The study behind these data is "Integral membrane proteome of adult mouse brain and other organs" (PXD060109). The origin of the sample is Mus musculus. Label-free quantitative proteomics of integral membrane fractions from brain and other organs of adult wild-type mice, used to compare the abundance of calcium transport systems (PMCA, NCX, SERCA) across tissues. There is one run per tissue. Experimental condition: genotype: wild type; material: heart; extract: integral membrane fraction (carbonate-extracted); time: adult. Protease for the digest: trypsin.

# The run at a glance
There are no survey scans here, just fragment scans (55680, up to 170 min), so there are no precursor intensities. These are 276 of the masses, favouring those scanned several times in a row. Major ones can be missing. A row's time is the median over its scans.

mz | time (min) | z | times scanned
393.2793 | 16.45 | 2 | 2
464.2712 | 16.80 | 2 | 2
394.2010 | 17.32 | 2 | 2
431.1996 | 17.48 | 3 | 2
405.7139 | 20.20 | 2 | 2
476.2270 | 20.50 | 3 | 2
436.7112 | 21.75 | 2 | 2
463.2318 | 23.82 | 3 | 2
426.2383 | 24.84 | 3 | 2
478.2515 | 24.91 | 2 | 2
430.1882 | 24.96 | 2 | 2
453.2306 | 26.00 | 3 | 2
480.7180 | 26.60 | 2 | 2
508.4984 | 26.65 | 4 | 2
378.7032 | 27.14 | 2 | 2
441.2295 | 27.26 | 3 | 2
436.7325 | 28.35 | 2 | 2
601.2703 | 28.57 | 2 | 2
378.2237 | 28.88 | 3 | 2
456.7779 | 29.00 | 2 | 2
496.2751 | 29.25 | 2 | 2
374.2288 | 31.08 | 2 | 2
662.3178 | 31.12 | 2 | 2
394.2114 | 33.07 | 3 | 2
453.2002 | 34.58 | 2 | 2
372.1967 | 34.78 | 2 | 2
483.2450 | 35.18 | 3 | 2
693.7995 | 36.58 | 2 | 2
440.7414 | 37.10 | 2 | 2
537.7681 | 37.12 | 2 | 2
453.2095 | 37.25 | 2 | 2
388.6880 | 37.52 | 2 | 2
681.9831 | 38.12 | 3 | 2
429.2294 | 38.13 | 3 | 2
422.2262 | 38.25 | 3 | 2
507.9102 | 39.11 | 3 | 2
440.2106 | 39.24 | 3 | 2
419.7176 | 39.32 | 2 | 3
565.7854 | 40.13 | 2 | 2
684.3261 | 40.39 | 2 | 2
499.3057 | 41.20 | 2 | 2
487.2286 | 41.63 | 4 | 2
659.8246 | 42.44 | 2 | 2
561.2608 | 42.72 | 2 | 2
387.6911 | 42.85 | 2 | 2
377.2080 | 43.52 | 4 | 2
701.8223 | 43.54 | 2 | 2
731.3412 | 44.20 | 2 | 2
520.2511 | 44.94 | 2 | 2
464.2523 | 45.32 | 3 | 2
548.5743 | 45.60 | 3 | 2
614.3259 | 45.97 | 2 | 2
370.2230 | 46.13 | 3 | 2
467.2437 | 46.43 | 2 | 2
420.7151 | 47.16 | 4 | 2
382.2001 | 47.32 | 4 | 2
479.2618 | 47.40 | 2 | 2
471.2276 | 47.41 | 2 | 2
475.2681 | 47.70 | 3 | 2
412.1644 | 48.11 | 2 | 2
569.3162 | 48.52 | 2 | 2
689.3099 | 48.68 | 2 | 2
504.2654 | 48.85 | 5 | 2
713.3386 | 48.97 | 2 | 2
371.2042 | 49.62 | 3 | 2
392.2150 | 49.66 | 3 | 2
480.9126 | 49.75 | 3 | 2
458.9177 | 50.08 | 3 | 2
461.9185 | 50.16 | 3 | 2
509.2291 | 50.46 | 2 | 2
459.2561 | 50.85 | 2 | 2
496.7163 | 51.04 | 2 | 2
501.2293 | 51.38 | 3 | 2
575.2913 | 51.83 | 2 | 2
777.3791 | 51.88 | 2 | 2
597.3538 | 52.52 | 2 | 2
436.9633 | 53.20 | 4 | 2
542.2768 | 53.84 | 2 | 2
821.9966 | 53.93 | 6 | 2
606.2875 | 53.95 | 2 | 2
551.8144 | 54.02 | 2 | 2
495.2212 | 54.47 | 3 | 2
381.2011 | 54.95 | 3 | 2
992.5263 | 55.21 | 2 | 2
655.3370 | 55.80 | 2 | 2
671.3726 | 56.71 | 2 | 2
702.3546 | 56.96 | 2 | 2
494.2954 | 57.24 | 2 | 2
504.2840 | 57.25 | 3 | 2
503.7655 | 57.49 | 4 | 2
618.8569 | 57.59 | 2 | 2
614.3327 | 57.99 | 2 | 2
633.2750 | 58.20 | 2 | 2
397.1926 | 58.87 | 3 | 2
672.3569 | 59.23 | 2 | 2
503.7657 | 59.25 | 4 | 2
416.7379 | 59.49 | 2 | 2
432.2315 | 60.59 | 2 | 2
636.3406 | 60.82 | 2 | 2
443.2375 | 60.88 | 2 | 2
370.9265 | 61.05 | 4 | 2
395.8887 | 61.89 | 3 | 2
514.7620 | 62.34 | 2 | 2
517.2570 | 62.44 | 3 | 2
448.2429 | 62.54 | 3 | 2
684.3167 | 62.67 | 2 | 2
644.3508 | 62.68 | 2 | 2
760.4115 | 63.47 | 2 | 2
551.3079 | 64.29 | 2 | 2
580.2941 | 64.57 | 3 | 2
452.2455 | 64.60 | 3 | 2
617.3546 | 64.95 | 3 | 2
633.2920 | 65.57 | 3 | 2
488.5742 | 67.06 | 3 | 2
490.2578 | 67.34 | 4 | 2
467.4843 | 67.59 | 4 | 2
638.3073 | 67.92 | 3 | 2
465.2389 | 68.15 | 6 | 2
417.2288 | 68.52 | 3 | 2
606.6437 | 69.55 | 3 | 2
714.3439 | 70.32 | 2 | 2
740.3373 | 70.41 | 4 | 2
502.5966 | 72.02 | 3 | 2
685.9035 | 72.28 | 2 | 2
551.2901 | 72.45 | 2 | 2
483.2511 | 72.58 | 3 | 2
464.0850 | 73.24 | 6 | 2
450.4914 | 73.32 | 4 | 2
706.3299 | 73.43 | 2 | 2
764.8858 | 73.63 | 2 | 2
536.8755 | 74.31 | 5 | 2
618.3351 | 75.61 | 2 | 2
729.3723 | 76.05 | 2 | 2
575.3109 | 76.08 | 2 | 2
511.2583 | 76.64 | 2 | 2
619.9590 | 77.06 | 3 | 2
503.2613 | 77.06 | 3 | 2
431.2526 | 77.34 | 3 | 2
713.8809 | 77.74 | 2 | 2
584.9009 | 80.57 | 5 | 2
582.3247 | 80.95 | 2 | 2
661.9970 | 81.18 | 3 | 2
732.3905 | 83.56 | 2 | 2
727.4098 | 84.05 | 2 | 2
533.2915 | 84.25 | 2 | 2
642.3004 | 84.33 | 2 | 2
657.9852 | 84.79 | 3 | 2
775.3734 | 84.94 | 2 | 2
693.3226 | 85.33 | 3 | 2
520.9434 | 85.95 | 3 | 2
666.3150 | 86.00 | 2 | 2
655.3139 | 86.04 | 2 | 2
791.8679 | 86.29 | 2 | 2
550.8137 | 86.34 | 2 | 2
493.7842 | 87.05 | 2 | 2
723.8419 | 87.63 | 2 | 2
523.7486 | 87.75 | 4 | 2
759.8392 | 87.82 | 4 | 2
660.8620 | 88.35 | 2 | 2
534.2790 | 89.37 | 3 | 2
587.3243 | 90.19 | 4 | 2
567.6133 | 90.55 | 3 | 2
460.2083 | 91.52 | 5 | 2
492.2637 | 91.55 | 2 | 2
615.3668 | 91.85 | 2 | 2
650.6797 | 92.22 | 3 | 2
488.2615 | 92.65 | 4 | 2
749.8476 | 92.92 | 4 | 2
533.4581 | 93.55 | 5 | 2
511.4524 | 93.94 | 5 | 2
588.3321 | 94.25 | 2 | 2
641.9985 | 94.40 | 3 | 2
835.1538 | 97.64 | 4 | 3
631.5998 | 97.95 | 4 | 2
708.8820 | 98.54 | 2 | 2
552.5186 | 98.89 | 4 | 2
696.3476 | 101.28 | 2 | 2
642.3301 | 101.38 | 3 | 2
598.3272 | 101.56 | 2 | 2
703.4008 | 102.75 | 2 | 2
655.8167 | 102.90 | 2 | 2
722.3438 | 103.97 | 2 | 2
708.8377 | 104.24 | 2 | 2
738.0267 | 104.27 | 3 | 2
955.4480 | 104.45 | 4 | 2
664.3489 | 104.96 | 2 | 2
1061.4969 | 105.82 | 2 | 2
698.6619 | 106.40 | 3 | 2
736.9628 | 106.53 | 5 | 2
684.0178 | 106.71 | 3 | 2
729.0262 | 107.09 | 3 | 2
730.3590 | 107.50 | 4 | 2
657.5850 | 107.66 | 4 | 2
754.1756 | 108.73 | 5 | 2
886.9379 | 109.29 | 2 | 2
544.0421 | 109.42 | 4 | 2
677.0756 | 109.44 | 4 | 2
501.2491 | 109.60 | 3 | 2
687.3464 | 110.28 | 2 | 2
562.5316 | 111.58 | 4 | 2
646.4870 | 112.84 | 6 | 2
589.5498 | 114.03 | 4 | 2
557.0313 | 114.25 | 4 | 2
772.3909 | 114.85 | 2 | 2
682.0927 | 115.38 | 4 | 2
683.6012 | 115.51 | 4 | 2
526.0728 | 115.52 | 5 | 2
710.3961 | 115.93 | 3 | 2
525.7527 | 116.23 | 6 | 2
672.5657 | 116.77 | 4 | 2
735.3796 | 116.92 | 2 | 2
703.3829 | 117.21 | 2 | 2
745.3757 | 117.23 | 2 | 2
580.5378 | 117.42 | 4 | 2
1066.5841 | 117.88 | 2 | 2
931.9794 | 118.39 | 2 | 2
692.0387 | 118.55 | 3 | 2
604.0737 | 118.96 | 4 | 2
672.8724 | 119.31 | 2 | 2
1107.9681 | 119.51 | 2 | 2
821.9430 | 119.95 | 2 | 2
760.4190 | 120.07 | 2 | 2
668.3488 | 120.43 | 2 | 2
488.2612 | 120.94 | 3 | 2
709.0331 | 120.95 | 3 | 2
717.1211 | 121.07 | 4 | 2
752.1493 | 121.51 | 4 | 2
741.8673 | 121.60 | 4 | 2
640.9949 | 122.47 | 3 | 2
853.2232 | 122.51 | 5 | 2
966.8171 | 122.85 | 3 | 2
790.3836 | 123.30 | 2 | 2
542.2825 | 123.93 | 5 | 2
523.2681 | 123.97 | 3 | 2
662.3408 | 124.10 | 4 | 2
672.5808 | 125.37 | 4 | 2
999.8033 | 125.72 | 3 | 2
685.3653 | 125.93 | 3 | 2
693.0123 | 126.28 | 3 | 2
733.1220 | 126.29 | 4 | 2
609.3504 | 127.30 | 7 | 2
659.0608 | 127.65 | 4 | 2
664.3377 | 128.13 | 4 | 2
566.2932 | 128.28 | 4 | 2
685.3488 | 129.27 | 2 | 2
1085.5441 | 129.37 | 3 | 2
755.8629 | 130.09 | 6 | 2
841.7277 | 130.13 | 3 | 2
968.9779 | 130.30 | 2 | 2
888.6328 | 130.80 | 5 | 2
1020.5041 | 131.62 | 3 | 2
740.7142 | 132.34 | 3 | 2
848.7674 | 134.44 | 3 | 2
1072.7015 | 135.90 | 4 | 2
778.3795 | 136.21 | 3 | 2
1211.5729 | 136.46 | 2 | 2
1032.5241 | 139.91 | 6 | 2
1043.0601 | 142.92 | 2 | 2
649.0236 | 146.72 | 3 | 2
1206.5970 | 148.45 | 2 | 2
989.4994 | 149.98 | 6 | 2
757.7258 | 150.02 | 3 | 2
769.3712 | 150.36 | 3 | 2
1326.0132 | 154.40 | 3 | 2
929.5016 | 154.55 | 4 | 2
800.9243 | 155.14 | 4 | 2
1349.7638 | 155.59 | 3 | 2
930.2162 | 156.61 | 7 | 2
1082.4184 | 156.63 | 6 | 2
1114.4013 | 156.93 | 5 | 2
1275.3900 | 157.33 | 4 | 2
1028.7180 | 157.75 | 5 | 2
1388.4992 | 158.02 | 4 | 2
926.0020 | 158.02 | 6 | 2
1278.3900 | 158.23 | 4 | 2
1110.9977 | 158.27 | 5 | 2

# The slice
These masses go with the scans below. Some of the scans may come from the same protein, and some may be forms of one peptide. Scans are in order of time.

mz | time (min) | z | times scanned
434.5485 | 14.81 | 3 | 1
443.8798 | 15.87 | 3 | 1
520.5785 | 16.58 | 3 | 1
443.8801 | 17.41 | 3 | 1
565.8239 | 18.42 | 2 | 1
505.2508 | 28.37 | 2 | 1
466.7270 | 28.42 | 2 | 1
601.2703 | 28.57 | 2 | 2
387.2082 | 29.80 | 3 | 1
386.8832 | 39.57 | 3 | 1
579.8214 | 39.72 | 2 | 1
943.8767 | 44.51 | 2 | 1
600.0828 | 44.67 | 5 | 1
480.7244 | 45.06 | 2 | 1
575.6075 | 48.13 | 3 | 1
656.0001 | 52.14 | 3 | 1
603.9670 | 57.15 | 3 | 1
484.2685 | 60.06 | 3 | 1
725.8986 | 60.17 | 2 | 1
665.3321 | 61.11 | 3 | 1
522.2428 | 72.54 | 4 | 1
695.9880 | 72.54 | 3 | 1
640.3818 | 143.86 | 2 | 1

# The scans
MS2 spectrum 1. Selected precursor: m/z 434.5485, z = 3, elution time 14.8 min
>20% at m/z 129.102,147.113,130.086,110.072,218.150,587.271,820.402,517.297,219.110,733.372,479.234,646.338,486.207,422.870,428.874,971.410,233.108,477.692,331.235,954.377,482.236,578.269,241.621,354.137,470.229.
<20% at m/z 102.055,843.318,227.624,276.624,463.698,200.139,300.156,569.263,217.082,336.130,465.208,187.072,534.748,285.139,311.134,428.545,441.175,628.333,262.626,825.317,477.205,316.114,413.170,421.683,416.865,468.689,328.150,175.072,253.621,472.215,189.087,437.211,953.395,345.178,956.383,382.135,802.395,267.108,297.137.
Identified fragments: 102.055 imm. E | 110.072 imm. H | 129.102 y1-H2O | 130.086 y1-NH3 | 147.113 y1 | 175.072 internal SS | 187.072 internal EG | 189.087 internal SE-CO | 200.139 y2-H2O | 217.082 internal SE | 218.150 y2 | 233.108 b4-NH3²⁺ | 241.621 b4²⁺ | 267.108 internal EH | 276.624 b5-NH3²⁺ | 285.139 b5²⁺ | 300.156 internal GEL | 316.114 internal EGE | 328.150 b3-NH3 | 331.235 y3 | 345.178 b3 | 413.170 b8-NH3²⁺ | 421.683 b8²⁺ | 428.545 precursor-H2O³⁺ | 428.874 precursor-NH3³⁺ | 441.175 internal SEHS | 465.208 b4-NH3 | 470.229 y9-H2O²⁺ | 477.205 b9-H2O²⁺ | 477.692 b9-NH3²⁺ | 479.234 y9²⁺ | 482.236 b4 | 486.207 b9²⁺ | 517.297 y5 | 534.748 y10-H2O²⁺ | 569.263 b5 | 578.269 b11²⁺ | 587.271 y11²⁺ | 628.333 y6-H2O | 646.338 y6 | 733.372 y7 | 802.395 y8-H2O | 820.402 y8 | 953.395 b9-H2O | 954.377 b9-NH3 | 971.410 b9
Sequence: KSEHSSEGELAK, probability 0.99

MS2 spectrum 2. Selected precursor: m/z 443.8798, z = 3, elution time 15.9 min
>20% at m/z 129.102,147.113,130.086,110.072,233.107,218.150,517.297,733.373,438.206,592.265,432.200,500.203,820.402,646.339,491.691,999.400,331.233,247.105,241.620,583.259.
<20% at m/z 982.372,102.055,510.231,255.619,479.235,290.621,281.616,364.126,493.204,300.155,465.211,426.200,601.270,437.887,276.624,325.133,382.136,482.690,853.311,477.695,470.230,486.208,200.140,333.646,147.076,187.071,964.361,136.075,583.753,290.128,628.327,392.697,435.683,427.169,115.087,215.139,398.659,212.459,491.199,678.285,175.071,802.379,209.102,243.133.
Compared with scan 1, this peptide measures about 27.99 Da heavier. Shared peaks include scan 1's y1, y2, y3, y5, y6, y7, y8 and y9²⁺. Shifted by that mass, divided by the ion's charge: scan 1's b4 to 510.231, b4²⁺ to 255.619, b8²⁺ to 435.683, b9 to 999.400, b9²⁺ to 500.203.
Identified fragments: 102.055 imm. E | 110.072 imm. H | 129.102 y1-H2O | 130.086 y1-NH3 | 147.076 internal SS-CO | 147.113 y1 | 175.071 internal SS | 187.071 internal EG | 200.140 y2-H2O | 215.139 internal EL-CO | 218.150 y2 | 243.133 internal EL | 247.105 b4-NH3²⁺ | 255.619 b4²⁺ | 290.128 b5-H2O²⁺ | 290.621 b5-NH3²⁺ | 300.155 internal GEL | 331.233 y3 | 333.646 b6-H2O²⁺ | 364.126 internal S(+27.99)EH-H2O | 382.136 internal S(+27.99)EH | 398.659 b7-NH3²⁺ | 427.169 b8-NH3²⁺ | 435.683 b8²⁺ | 438.206 precursor-NH3³⁺ | 470.230 y9-H2O²⁺ | 479.235 y9²⁺ | 491.199 b9-H2O²⁺ | 491.691 b9-NH3²⁺ | 493.204 b4-NH3 | 500.203 b9²⁺ | 510.231 b4 | 517.297 y5 | 583.259 b11-H2O²⁺ | 583.753 b11-NH3²⁺ | 592.265 b11²⁺ | 601.270 y11²⁺ | 628.327 y6-H2O | 646.339 y6 | 733.373 y7 | 820.402 y8 | 982.372 b9-NH3 | 999.400 b9
Sequence: KS(+27.99)EHSSEGELAK, probability 0.75; or (+27.99)-KSEHSSEGELAK, probability 0.10; or something unlisted, probability 0.15
Positional isomers that this scan does not fully resolve.

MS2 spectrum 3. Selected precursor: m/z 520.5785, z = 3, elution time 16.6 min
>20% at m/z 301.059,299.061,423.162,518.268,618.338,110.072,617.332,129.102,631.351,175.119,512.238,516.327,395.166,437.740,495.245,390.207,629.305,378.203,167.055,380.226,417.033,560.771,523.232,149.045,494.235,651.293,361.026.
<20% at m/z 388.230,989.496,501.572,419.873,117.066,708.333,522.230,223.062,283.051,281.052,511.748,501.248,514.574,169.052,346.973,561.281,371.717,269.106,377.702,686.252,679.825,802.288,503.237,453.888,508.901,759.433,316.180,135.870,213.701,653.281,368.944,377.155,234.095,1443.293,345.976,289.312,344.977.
Identified fragments: 110.072 imm. H | 117.066 a2 | 175.119 y1 | 316.180 y5²⁺ | 371.717 y6-NH3²⁺ | 380.226 y6²⁺ | 388.230 y3 | 437.740 y7²⁺ | 495.245 y8²⁺ | 501.572 y13³⁺ | 514.574 precursor-H2O³⁺ | 516.327 y4 | 560.771 y9²⁺ | 629.305 y10²⁺ | 631.351 y5 | 679.825 y11²⁺ | 686.252 b7 | 708.333 y12²⁺ | 759.433 y6 | 989.496 y8
Sequence: GSGTHMN(+0.98)DKDKNVR, probability 0.99

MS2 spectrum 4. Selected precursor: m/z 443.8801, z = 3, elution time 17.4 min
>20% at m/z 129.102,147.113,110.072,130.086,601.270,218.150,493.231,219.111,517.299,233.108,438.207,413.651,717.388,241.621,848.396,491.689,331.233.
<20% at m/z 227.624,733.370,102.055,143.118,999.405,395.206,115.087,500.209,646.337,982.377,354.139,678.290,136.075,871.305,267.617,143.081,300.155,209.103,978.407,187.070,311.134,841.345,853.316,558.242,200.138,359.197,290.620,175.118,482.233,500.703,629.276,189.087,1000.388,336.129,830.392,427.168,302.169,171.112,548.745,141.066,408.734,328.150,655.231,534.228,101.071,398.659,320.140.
Relative to scan 1, this peptide measures about 27.99 Da heavier. Recurring here: scan 1's b4, b4²⁺, y1, y2, y3, y5, y6 and y7. Moved by the same mass, divided by the ion's charge: scan 1's b9 to 999.405, b9²⁺ to 500.209, y8 to 848.396, y9²⁺ to 493.231, y11²⁺ to 601.270.
Identified fragments: 102.055 imm. E | 110.072 imm. H | 129.102 y1-H2O | 130.086 y1-NH3 | 147.113 y1 | 187.070 internal EG | 200.138 y2-H2O | 218.150 y2 | 233.108 b4-NH3²⁺ | 241.621 b4²⁺ | 290.620 b5-NH3²⁺ | 300.155 internal GEL | 328.150 b3-NH3 | 331.233 y3 | 336.129 internal SEH-H2O | 354.139 internal SEH | 398.659 b7-NH3²⁺ | 427.168 b8-NH3²⁺ | 438.207 precursor-NH3³⁺ | 482.233 b4 | 491.689 b9-NH3²⁺ | 493.231 y9²⁺ | 500.209 b9²⁺ | 517.299 y5 | 548.745 y10-H2O²⁺ | 601.270 y11²⁺ | 646.337 y6 | 733.370 y7 | 830.392 y8-H2O | 848.396 y8 | 982.377 b9-NH3 | 999.405 b9
Sequence: KSEHS(+27.99)SEGELAK, probability 0.85; or KSEHSS(+27.99)EGELAK, probability 0.05
Positional isomers that this scan does not fully resolve.

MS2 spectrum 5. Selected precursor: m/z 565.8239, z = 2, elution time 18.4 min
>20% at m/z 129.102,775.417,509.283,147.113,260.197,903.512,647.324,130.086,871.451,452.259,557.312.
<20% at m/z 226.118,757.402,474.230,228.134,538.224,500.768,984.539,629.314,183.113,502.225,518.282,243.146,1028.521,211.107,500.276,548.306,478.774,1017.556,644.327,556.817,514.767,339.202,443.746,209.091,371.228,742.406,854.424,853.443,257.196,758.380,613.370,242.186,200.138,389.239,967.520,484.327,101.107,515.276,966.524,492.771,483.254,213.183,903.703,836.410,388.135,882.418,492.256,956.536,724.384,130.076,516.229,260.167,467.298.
Identified fragments: 101.107 imm. K | 129.102 y1-H2O | 130.086 y1-NH3 | 147.113 y1 | 200.138 a2 | 211.107 b2-NH3 | 228.134 b2 | 242.186 y2-H2O | 243.146 internal NK | 257.196 internal KK | 260.197 y2 | 339.202 b3-NH3 | 371.228 y3-H2O | 388.135 internal EEE | 389.239 y3 | 443.746 y7-NH3²⁺ | 452.259 y7²⁺ | 467.298 b4-NH3 | 484.327 b4 | 492.771 b8²⁺ | 500.276 y4-H2O | 500.768 y8-NH3²⁺ | 509.283 y8²⁺ | 516.229 internal KEEE | 518.282 y4 | 556.817 precursor-H2O²⁺ | 557.312 precursor-NH3²⁺ | 613.370 b5 | 629.314 y5-H2O | 647.324 y5 | 742.406 b6 | 757.402 y6-H2O | 775.417 y6 | 853.443 b7-H2O | 854.424 b7-NH3 | 871.451 b7 | 903.512 y7 | 956.536 a8 | 966.524 b8-H2O | 967.520 b8-H2O+i | 984.539 b8 | 1017.556 y8
Sequence: LNKKEEELK, probability 0.99

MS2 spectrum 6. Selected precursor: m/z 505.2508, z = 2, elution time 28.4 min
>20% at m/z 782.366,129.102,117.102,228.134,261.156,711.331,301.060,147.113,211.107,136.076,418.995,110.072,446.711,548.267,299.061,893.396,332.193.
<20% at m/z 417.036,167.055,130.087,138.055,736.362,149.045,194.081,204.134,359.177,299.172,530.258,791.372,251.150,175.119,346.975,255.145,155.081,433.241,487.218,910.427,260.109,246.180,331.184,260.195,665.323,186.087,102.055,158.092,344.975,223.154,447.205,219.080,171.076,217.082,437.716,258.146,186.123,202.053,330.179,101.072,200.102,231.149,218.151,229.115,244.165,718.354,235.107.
Identified fragments: 101.072 imm. Q | 129.102 y1-H2O | 130.087 y1-NH3 | 136.076 imm. Y | 147.113 y1 | 186.087 internal AGG | 186.123 y2-H2O | 200.102 internal QA | 204.134 y2 | 211.107 b2-NH3 | 217.082 internal S(+27.99)T | 228.134 b2 | 235.107 internal AY | 261.156 y3 | 299.172 b3 | 332.193 y4 | 433.241 y5 | 446.711 y9-H2O²⁺ | 447.205 y9-NH3²⁺ | 530.258 y6-H2O | 548.267 y6 | 711.331 y7 | 782.366 y8 | 893.396 y9-NH3 | 910.427 y9
Sequence: VQAYS(+27.99)TAGGK, probability 0.85; or something unlisted, probability 0.15

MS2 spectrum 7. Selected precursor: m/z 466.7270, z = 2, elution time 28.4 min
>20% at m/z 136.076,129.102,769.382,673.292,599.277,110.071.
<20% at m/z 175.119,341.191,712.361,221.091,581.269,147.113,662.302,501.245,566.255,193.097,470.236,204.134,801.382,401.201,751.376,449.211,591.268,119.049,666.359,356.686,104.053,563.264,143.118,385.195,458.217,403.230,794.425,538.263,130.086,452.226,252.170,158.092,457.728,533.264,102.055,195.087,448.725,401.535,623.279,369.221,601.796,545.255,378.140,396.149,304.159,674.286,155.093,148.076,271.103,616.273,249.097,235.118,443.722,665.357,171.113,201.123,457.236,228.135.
Identified fragments: 102.055 imm. E | 110.071 imm. H | 129.102 y1-H2O | 130.086 y1-NH3 | 136.076 imm. Y | 143.118 internal GI-CO | 147.113 y1 | 171.113 internal GI | 193.097 a2 | 195.087 internal HG | 204.134 y2 | 221.091 b2 | 341.191 y3 | 356.686 y6²⁺ | 378.140 internal EEH-H2O | 385.195 y7²⁺ | 396.149 internal EEH | 452.226 y4-H2O | 458.217 precursor-NH3²⁺ | 470.236 y4 | 581.269 y5-H2O | 599.277 y5 | 712.361 y6 | 751.376 y7-H2O | 769.382 y7
Sequence: YGIEEHGK, probability 0.99

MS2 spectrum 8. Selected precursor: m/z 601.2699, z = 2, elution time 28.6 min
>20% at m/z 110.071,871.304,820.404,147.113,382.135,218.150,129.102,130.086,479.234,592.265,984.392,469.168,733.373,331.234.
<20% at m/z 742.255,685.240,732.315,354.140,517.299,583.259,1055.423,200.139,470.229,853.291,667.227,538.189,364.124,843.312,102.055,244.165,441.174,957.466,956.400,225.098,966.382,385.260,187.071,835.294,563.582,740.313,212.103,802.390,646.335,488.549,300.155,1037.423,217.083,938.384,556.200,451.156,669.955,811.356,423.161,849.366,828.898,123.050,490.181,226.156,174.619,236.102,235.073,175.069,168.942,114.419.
Relative to scan 4, this peptide measures about 128.09 Da lighter. Shared peaks include that scan's y1, y2, y3, y5, y6 and y7. Moved by the same mass: scan 4's b9 to 871.304 (b8 here).
Identified fragments: 102.055 imm. E | 110.071 imm. H | 129.102 y1-H2O | 130.086 y1-NH3 | 147.113 y1 | 175.069 internal SS | 187.071 internal EG | 200.139 y2-H2O | 217.083 a2 | 218.150 y2 | 225.098 internal HS | 300.155 internal GEL | 331.234 y3 | 354.140 a3 | 364.124 b3-H2O | 382.135 b3 | 441.174 a4 | 451.156 b4-H2O | 469.168 b4 | 470.229 y9-H2O²⁺ | 479.234 y9²⁺ | 517.299 y5 | 538.189 b5-H2O | 556.200 b5 | 592.265 precursor-H2O²⁺ | 646.335 y6 | 667.227 b6-H2O | 685.240 b6 | 733.373 y7 | 742.255 b7 | 802.390 y8-H2O | 820.404 y8 | 843.312 a8 | 853.291 b8-H2O | 871.304 b8 | 956.400 a9 | 957.466 y9 | 966.382 b9-H2O | 984.392 b9 | 1037.423 b10-H2O | 1055.423 b10
Sequence: (+27.99)-SEHSSEGELAK, probability 0.65; or S(+27.99)EHSSEGELAK, probability 0.20
Positional isomers that this scan does not fully resolve.

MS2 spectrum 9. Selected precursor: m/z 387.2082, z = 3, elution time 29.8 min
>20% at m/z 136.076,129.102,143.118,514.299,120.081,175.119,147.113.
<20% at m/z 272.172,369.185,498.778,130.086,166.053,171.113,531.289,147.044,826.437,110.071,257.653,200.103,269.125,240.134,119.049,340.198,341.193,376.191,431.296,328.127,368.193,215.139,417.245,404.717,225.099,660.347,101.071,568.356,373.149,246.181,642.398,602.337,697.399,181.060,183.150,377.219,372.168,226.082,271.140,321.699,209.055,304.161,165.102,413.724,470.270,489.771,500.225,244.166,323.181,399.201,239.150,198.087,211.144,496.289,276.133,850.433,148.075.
Against scan 7, the neutral mass is about 227.16 Da heavier. Shared peaks include scan 7's y1. Moved by the same mass, divided by the ion's charge: scan 7's y2 to 431.296 (y4 here), y3 to 568.356 (y5 here), y4 to 697.399 (y6 here), y5 to 826.437 (y7 here), y6²⁺ to 470.270 (y8²⁺ here).
Identified fragments: 110.071 imm. H | 129.102 y1-H2O | 130.086 y1-NH3 | 136.076 imm. Y | 147.113 y1 | 246.181 y2 | 323.181 internal HGK | 340.198 y6-H2O²⁺ | 404.717 y7-H2O²⁺ | 413.724 y7²⁺ | 431.296 y4 | 470.270 y8²⁺ | 489.771 y9-H2O²⁺ | 498.778 y9²⁺ | 568.356 y5 | 697.399 y6 | 826.437 y7
Sequence: YGIEEHGKVK, probability 0.99

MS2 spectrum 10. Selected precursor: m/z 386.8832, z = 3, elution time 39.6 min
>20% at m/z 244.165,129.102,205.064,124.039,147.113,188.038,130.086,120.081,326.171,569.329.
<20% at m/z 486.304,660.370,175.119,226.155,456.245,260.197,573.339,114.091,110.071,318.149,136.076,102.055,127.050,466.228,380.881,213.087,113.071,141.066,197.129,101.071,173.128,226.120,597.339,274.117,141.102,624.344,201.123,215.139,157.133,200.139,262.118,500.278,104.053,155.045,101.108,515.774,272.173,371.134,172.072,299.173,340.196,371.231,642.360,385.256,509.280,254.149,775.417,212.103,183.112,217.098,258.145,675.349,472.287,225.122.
Identified fragments: 101.108 imm. K | 102.055 imm. E | 114.091 a1 | 129.102 y1-H2O | 130.086 y1-NH3 | 147.113 y1 | 260.197 y2 | 371.231 y3-H2O | 380.881 precursor-H2O³⁺ | 500.278 y4-H2O | 509.280 y8²⁺ | 624.344 b5-NH3 | 775.417 y6
Sequence: (+27.99)-LNKKEEELK, probability 0.35; or something unlisted, probability 0.65

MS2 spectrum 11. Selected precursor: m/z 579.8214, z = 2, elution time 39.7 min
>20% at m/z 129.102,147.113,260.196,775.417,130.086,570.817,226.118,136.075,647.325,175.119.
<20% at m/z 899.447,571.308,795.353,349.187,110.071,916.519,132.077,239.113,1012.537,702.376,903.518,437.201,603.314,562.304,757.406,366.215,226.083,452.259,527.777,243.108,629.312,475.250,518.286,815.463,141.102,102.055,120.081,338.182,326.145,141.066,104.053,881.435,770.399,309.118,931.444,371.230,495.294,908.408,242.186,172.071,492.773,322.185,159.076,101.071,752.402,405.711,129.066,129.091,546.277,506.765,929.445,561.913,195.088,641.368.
Identified fragments: none made
Sequence: no peptide assigned

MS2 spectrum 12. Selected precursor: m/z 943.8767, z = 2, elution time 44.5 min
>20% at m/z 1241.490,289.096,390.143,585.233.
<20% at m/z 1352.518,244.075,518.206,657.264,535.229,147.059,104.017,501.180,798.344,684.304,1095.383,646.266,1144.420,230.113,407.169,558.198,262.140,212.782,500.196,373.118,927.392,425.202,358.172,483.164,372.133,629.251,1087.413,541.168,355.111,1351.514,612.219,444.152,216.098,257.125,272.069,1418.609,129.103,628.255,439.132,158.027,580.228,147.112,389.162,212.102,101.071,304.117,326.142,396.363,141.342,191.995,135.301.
Identified fragments: 101.071 imm. Q | 129.103 y1-H2O | 147.059 a1 | 147.112 y1 | 212.102 internal TQ-H2O | 216.098 internal NT | 230.113 internal TQ | 257.125 internal QQ | 262.140 y2 | 272.069 b2-NH3 | 289.096 b2 | 358.172 internal TQQ | 372.133 b3-H2O | 373.118 b3-NH3 | 390.143 b3 | 425.202 y3 | 444.152 internal PGC(+57.02)E | 500.196 b4-H2O | 501.180 b4-NH3 | 518.206 b4 | 558.198 internal PGC(+57.02)EN | 585.233 y4 | 628.255 b5-H2O | 646.266 b5 | 657.264 internal PGC(+57.02)ENV | 684.304 y5 | 798.344 y6 | 927.392 y7 | 1087.413 y8 | 1144.420 y9 | 1241.490 y10 | 1351.514 y11-H2O | 1352.518 y11-NH3
Sequence: C(+71.04)NTQQPGC(+57.02)ENVC(+57.02)YDK, probability 0.75; or something unlisted, probability 0.25

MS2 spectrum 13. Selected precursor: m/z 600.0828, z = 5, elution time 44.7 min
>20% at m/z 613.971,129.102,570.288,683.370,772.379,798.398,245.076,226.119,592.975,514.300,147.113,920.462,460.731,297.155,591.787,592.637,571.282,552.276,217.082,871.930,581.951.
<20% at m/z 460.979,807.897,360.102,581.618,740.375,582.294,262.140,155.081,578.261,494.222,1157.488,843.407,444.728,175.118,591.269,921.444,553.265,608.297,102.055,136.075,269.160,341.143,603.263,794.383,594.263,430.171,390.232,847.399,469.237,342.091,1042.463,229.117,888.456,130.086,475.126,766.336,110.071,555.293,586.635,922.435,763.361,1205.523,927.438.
Identified fragments: 102.055 imm. E | 110.071 imm. H | 129.102 y1-H2O | 130.086 y1-NH3 | 147.113 y1 | 155.081 internal PG | 217.082 internal DE-CO | 226.119 b4-H2O²⁺ | 229.117 internal LD | 245.076 internal DE | 262.140 y2 | 297.155 internal PGAA | 341.143 internal PDQ | 342.091 internal DED-H2O | 360.102 internal DED | 390.232 y3 | 469.237 b4 | 494.222 y8-NH3²⁺ | 552.276 b5-H2O | 553.265 b5-NH3 | 570.288 b5 | 581.618 y17³⁺ | 581.951 y17³⁺+i | 594.263 y11-H2O²⁺ | 603.263 y11²⁺ | 613.971 y18³⁺ | 683.370 b6 | 740.375 y14-CH4SO²⁺ | 763.361 y14-H2O²⁺ | 766.336 y6 | 772.379 y14²⁺ | 798.398 b7 | 807.897 y15²⁺ | 843.407 y16²⁺ | 871.930 y17²⁺ | 888.456 y18-CH4SO²⁺ | 920.462 y18²⁺ | 927.438 b8 | 1042.463 b9 | 1157.488 b10 | 1205.523 y11
Sequence: KPDQTLDEDDPGAAPLKGSGTHM(+15.99)NDKDK, probability 0.99

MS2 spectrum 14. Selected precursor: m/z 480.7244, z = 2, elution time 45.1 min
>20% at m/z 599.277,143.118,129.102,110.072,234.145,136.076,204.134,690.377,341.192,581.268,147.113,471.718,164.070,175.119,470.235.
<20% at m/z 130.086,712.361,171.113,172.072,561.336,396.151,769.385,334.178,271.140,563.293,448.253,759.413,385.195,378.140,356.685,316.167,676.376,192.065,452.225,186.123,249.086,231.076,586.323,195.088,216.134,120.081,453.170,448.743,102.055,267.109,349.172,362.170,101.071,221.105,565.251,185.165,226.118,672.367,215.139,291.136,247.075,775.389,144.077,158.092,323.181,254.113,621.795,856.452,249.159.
Compared with scan 7, this peptide measures about 27.99 Da heavier. Recurring here: that scan's y2, y3, y4, y5, y6, y6²⁺, y7 and y7²⁺. Shifted by that mass: that scan's b2 to 249.086.
Identified fragments: 102.055 imm. E | 110.072 imm. H | 129.102 y1-H2O | 130.086 y1-NH3 | 136.076 imm. Y | 143.118 internal GI-CO | 147.113 y1 | 164.070 a1 | 171.113 internal GI | 186.123 y2-H2O | 192.065 b1 | 195.088 internal HG | 204.134 y2 | 231.076 b2-H2O | 249.086 b2 | 267.109 internal EH | 291.136 y5-H2O²⁺ | 323.181 y3-H2O | 334.178 a3 | 341.192 y3 | 356.685 y6²⁺ | 362.170 b3 | 378.140 internal EEH-H2O | 385.195 y7²⁺ | 396.151 internal EEH | 452.225 y4-H2O | 453.170 internal EEHG | 470.235 y4 | 471.718 precursor-H2O²⁺ | 581.268 y5-H2O | 599.277 y5 | 712.361 y6 | 769.385 y7
Sequence: (+27.99)-YGIEEHGK, probability 0.90

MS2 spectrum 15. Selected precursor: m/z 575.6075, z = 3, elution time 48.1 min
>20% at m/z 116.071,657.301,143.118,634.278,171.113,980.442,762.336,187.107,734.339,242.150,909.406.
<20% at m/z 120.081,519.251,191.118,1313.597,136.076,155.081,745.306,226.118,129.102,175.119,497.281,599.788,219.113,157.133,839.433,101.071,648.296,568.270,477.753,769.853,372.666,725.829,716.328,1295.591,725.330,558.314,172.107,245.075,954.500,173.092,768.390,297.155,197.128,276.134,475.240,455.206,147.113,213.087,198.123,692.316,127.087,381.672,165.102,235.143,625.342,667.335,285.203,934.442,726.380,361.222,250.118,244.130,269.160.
Identified fragments: 101.071 imm. Q | 116.071 y1 | 187.107 y2 | 226.118 internal PGA | 285.203 b2 | 297.155 y4-H2O | 477.753 b8²⁺ | 497.281 b4 | 599.788 b10²⁺ | 625.342 b5 | 648.296 b11-H2O²⁺ | 657.301 b11²⁺ | 725.330 b13-H2O²⁺ | 725.829 b13-NH3²⁺ | 734.339 b13²⁺ | 769.853 b14²⁺ | 954.500 b8 | 1295.591 b11-H2O | 1313.597 b11
Sequence: RKPDQTLDEDDPGAAP, probability 0.99

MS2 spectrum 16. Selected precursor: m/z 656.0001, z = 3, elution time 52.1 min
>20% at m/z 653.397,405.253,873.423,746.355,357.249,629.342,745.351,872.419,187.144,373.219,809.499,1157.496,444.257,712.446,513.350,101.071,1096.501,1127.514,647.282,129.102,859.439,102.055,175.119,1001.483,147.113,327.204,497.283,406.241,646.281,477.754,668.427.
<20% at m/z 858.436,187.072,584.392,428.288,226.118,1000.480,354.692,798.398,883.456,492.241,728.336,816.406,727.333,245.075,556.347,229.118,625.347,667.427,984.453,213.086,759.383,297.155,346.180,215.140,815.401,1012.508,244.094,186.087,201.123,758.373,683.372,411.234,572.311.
Against scan 15, the neutral mass is about 241.18 Da heavier. The peaks in common include that scan's b4, b5 and b8²⁺. Moved by the same mass: scan 15's y1 to 357.249 (y3 here), y2 to 428.288 (y4 here).
Identified fragments: 101.071 imm. Q | 102.055 imm. E | 129.102 y1-H2O | 147.113 y1 | 226.118 internal PGA | 297.155 internal PGAA | 327.204 y7²⁺ | 354.692 b6-H2O²⁺ | 357.249 y3 | 411.234 b7-H2O²⁺ | 428.288 y4 | 477.754 b8²⁺ | 497.283 b4 | 556.347 y6 | 625.347 b5 | 653.397 y7 | 883.456 y9 | 1012.508 y10 | 1127.514 y11
Sequence: RKPDQTLDEDDPGAAPLK, probability 0.99

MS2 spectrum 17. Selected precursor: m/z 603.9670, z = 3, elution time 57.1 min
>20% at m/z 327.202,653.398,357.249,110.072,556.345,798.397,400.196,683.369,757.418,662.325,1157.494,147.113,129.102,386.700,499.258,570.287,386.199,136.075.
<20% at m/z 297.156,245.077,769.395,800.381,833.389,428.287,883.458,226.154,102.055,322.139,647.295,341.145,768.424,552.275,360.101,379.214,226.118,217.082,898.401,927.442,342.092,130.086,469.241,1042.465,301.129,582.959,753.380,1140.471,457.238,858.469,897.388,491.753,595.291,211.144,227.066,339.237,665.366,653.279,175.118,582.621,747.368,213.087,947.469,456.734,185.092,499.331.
Against scan 16, this peptide measures about 156.10 Da lighter. Recurring here: that scan's y1, y3, y4, y6, y7, y7²⁺ and y9. Moved by the same mass: that scan's b5 to 469.241 (b4 here).
Identified fragments: 102.055 imm. E | 129.102 y1-H2O | 130.086 y1-NH3 | 147.113 y1 | 185.092 internal PD-CO | 211.144 internal PL | 213.087 internal PD | 217.082 internal DE-CO | 226.118 b4-H2O²⁺ | 226.154 b2 | 227.066 internal DE-H2O | 245.077 internal DE | 297.156 internal PGAA | 327.202 y7²⁺ | 339.237 y3-H2O | 341.145 internal PDQ | 342.092 internal DED-H2O | 357.249 y3 | 360.101 internal DED | 428.287 y4 | 469.241 b4 | 552.275 b5-H2O | 556.345 y6 | 570.287 b5 | 653.398 y7 | 662.325 y13-H2O²⁺ | 665.366 b6-H2O | 683.369 b6 | 768.424 y8 | 798.397 b7 | 883.458 y9 | 927.442 b8 | 1042.465 b9 | 1140.471 b10-NH3 | 1157.494 b10
Sequence: KPDQTLDEDDPGAAPLK, probability 0.99

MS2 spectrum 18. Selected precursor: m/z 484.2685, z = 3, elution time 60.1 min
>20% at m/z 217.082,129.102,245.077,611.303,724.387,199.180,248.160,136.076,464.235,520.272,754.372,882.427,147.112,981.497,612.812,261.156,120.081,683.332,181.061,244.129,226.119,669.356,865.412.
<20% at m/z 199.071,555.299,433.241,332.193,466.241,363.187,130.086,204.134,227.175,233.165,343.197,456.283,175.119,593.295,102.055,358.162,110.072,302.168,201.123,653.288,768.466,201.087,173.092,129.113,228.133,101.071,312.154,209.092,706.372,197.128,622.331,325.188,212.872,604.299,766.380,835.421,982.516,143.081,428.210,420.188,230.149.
Relative to scan 6, the neutral mass is about 441.30 Da heavier. The peaks in common include that scan's y1, y2, y3, y4 and y5.
Identified fragments: 101.071 imm. Q | 129.102 y1-H2O | 130.086 y1-NH3 | 136.076 imm. Y | 147.112 y1 | 199.180 a2 | 204.134 y2 | 227.175 b2 | 244.129 y3-NH3 | 261.156 y3 | 332.193 y4 | 343.197 internal DKV | 433.241 y5 | 456.283 internal LDKV | 520.272 y6 | 555.299 y11²⁺ | 604.299 y12-NH3²⁺ | 612.812 y12²⁺ | 669.356 y13²⁺ | 683.332 y7 | 754.372 y8 | 768.466 b7 | 865.412 y9-NH3 | 882.427 y9 | 981.497 y10
Sequence: LLDKVQAYSTAGGK, probability 0.99
Another precursor seems to contribute: DELFTDTK, 2+, precursor 484.73. Ions: 245.077 b2 | 248.160 y2 | 358.162 b3 | 363.187 y3 | 464.235 y4 | 611.303 y5 | 724.387 y6

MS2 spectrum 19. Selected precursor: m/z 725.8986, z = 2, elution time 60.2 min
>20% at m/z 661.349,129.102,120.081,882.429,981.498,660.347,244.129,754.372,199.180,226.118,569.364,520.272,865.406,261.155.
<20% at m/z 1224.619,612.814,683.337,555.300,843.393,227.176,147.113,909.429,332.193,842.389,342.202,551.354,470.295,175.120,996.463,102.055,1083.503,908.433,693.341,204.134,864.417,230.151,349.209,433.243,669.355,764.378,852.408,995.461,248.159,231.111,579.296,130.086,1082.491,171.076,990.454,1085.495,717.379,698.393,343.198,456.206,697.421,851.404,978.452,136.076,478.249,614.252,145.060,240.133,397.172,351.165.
Same neutral mass as scan 18, at another charge and at about the same time. Shared peaks include that scan's y6, y7, y8, y9, y10, y11²⁺, y12²⁺ and y13²⁺.
Identified fragments: 129.102 y1-H2O | 130.086 y1-NH3 | 136.076 imm. Y | 147.113 y1 | 199.180 a2 | 204.134 y2 | 227.176 b2 | 244.129 y3-NH3 | 261.155 y3 | 332.193 y4 | 342.202 b3 | 343.198 internal DKV | 433.243 y5 | 470.295 b4 | 520.272 y6 | 551.354 b5-H2O | 555.300 y11²⁺ | 569.364 b5 | 612.814 y12²⁺ | 660.347 y13-H2O²⁺ | 669.355 y13²⁺ | 683.337 y7 | 697.421 b6 | 717.379 precursor-NH3²⁺ | 754.372 y8 | 864.417 y9-H2O | 865.406 y9-NH3 | 882.429 y9 | 981.498 y10 | 1224.619 y12
Sequence: LLDKVQAYSTAGGK, probability 0.99

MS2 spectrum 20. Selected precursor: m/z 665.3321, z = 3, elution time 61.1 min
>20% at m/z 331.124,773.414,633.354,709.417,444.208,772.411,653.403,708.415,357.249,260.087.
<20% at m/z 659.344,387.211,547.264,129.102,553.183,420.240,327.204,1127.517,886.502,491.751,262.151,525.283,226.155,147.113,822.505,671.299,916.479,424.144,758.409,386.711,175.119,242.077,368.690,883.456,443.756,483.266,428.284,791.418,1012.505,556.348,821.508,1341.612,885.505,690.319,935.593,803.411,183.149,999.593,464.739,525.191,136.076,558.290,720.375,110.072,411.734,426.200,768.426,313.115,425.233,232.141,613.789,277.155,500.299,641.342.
Identified fragments: 129.102 y1-H2O | 147.113 y1 | 327.204 y7²⁺ | 357.249 y3 | 368.690 b6-H2O²⁺ | 425.233 b7-H2O²⁺ | 428.284 y4 | 491.751 b8²⁺ | 525.283 b4 | 547.264 b9-H2O²⁺ | 556.348 y6 | 613.789 b10²⁺ | 653.403 y7 | 671.299 b11²⁺ | 768.426 y8 | 883.456 y9 | 1012.505 y10 | 1127.517 y11 | 1341.612 b11
Sequence: (+27.99)-RKPDQTLDEDDPGAAPLK, probability 0.20; or RKPDQT(+27.99)LDEDDPGAAPLK, probability 0.15; or RK(+27.99)PDQTLDEDDPGAAPLK, probability 0.05; or something unlisted, probability 0.60
Positional isomers that this scan does not fully resolve.

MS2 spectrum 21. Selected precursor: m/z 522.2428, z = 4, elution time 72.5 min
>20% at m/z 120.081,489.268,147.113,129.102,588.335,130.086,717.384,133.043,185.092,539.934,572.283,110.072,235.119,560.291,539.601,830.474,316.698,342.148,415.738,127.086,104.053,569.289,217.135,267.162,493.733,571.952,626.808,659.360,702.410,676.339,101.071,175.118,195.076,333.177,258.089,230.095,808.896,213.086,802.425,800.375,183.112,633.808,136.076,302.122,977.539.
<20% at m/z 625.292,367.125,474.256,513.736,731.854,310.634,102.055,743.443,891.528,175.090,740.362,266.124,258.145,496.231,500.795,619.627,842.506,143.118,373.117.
Identified fragments: 101.071 imm. Q | 102.055 imm. E | 110.072 imm. H | 120.081 imm. F | 129.102 y1-H2O | 130.086 y1-NH3 | 133.043 imm. C(cam) | 147.113 y1 | 185.092 a2 | 195.076 b2-H2O | 213.086 b2 | 230.095 internal PC(+57.02)-CO | 235.119 internal PH | 258.089 internal PC(+57.02) | 258.145 y2-H2O | 266.124 internal HQ | 373.117 b3 | 415.738 y7²⁺ | 474.256 y4 | 489.268 y8²⁺ | 539.601 y13³⁺ | 539.934 y13³⁺+i | 560.291 y9-H2O²⁺ | 569.289 y9²⁺ | 571.952 y14³⁺ | 572.283 y14³⁺+i | 625.292 y15³⁺ | 626.808 y10²⁺ | 676.339 y11²⁺ | 717.384 y6 | 731.854 y12-NH3²⁺ | 740.362 y12²⁺ | 800.375 y13-NH3²⁺ | 808.896 y13²⁺ | 830.474 y7 | 977.539 y8
Sequence: DPC(+57.02)PHQVDC(+57.02)FLSRPTEK, probability 0.99

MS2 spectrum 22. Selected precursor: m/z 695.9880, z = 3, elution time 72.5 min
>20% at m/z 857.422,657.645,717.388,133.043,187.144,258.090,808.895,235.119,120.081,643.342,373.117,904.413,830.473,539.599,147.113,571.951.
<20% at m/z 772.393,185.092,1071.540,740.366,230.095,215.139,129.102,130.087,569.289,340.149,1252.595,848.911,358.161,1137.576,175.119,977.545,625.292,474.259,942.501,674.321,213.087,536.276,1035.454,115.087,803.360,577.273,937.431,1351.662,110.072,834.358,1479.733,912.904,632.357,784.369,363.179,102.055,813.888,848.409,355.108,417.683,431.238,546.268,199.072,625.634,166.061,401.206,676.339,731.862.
The same neutral mass as scan 21, at another charge and at about the same time. Recurring here: scan 21's y7, y8, y9²⁺, y11²⁺, y12²⁺, y13²⁺, y14³⁺ and y15³⁺.
Identified fragments: 102.055 imm. E | 110.072 imm. H | 120.081 imm. F | 129.102 y1-H2O | 130.087 y1-NH3 | 133.043 imm. C(cam) | 147.113 y1 | 185.092 a2 | 213.087 b2 | 230.095 internal PC(+57.02)-CO | 235.119 internal PH | 258.090 internal PC(+57.02) | 355.108 b3-H2O | 363.179 internal PHQ | 373.117 b3 | 417.683 b7²⁺ | 474.259 y4 | 569.289 y9²⁺ | 571.951 y14³⁺ | 577.273 internal PHQVD | 625.292 y15³⁺ | 657.645 y16³⁺ | 676.339 y11²⁺ | 717.388 y6 | 731.862 y12-NH3²⁺ | 740.366 y12²⁺ | 808.895 y13²⁺ | 830.473 y7 | 834.358 b7 | 848.409 y14-H2O²⁺ | 848.911 y14-NH3²⁺ | 857.422 y14²⁺ | 937.431 y15²⁺ | 977.545 y8 | 1137.576 y9 | 1252.595 y10 | 1351.662 y11 | 1479.733 y12
Sequence: DPC(+57.02)PHQVDC(+57.02)FLSRPTEK, probability 0.99

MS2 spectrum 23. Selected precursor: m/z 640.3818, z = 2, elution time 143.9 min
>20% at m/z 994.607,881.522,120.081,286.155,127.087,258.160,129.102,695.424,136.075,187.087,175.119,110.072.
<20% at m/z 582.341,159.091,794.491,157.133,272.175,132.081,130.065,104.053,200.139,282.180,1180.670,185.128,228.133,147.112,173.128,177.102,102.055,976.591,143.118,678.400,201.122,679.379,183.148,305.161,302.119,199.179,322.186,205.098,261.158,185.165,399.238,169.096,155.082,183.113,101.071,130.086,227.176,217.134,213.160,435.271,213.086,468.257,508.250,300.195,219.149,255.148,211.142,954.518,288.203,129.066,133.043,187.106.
Identified fragments: 120.081 imm. F | 159.091 imm. W | 169.096 internal SV-H2O | 173.128 internal LS-CO | 175.119 y1 | 183.113 internal LS-H2O | 185.165 internal VL-CO | 187.106 internal SV | 201.122 internal LS | 213.160 internal VL | 258.160 a2 | 261.158 internal LF | 286.155 b2 | 305.161 y2-NH3 | 322.186 y2 | 399.238 b3 | 435.271 y3 | 468.257 b4-H2O | 582.341 y4 | 678.400 y5-NH3 | 695.424 y5 | 794.491 y6 | 881.522 y7 | 976.591 y8-H2O | 994.607 y8
Sequence: VWLSVLFIFR, probability 0.85; or VWLSVIFIFR, probability 0.15
Leucine and isoleucine cannot be told apart here.

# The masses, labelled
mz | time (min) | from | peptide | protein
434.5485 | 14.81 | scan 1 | KSEHSSEGELAK | Bsg
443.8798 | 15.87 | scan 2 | KS(+27.99)EHSSEGELAK (site uncertain) | Bsg
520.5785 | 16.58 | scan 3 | GSGTHMN(+0.98)DKDKNVR | Bsg
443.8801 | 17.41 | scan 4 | KSEHS(+27.99)SEGELAK (site uncertain) | Bsg
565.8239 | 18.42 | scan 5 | LNKKEEELK | Gja1
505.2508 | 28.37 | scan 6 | VQAYS(+27.99)TAGGK | Gja1
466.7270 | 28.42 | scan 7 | YGIEEHGK | Gja1
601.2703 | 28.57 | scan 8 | (+27.99)-SEHSSEGELAK (site uncertain) | Bsg
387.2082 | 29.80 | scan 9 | YGIEEHGKVK | Gja1
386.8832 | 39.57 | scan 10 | (+27.99)-LNKKEEELK (only a guess) | Gja1, if the peptide is right
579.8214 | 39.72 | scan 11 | not assigned | -
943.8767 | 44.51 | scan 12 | C(+71.04)NTQQPGC(+57.02)ENVC(+57.02)YDK (uncertain) | Gja1, if the peptide is right
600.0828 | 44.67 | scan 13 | KPDQTLDEDDPGAAPLKGSGTHM(+15.99)NDKDK | Bsg
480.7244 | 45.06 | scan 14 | (+27.99)-YGIEEHGK | Gja1
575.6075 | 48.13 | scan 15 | RKPDQTLDEDDPGAAP | Bsg
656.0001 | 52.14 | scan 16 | RKPDQTLDEDDPGAAPLK | Bsg
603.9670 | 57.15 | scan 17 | KPDQTLDEDDPGAAPLK | Bsg
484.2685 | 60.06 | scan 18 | LLDKVQAYSTAGGK | Gja1
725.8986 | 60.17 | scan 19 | LLDKVQAYSTAGGK | Gja1
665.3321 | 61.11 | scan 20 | (+27.99)-RKPDQTLDEDDPGAAPLK (only a guess) | Bsg, if the peptide is right
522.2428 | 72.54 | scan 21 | DPC(+57.02)PHQVDC(+57.02)FLSRPTEK | Gja1
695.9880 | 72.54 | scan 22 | DPC(+57.02)PHQVDC(+57.02)FLSRPTEK | Gja1
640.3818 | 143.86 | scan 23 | VWLSVLFIFR | Gja1 (or a close relative)

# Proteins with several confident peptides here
- Scans 1, 2, 3, 4, 8, 13, 15, 16 and 17: 7 peptides of Basigin (Bsg, P18572). These scans cover residues 228-239 and 353-384 of its 389 residues. Scan 20 may belong here too.
- Scans 5, 6, 7, 9, 14, 18, 19, 21, 22 and 23: 7 peptides of Gap junction alpha-1 protein (Gja1, P23242). These scans cover residues 10-33, 106-114, 137-146 and 190-206 of its 382 residues. 1 of the peptides could also come from a close relative. Scans 10 and 12 may belong here too.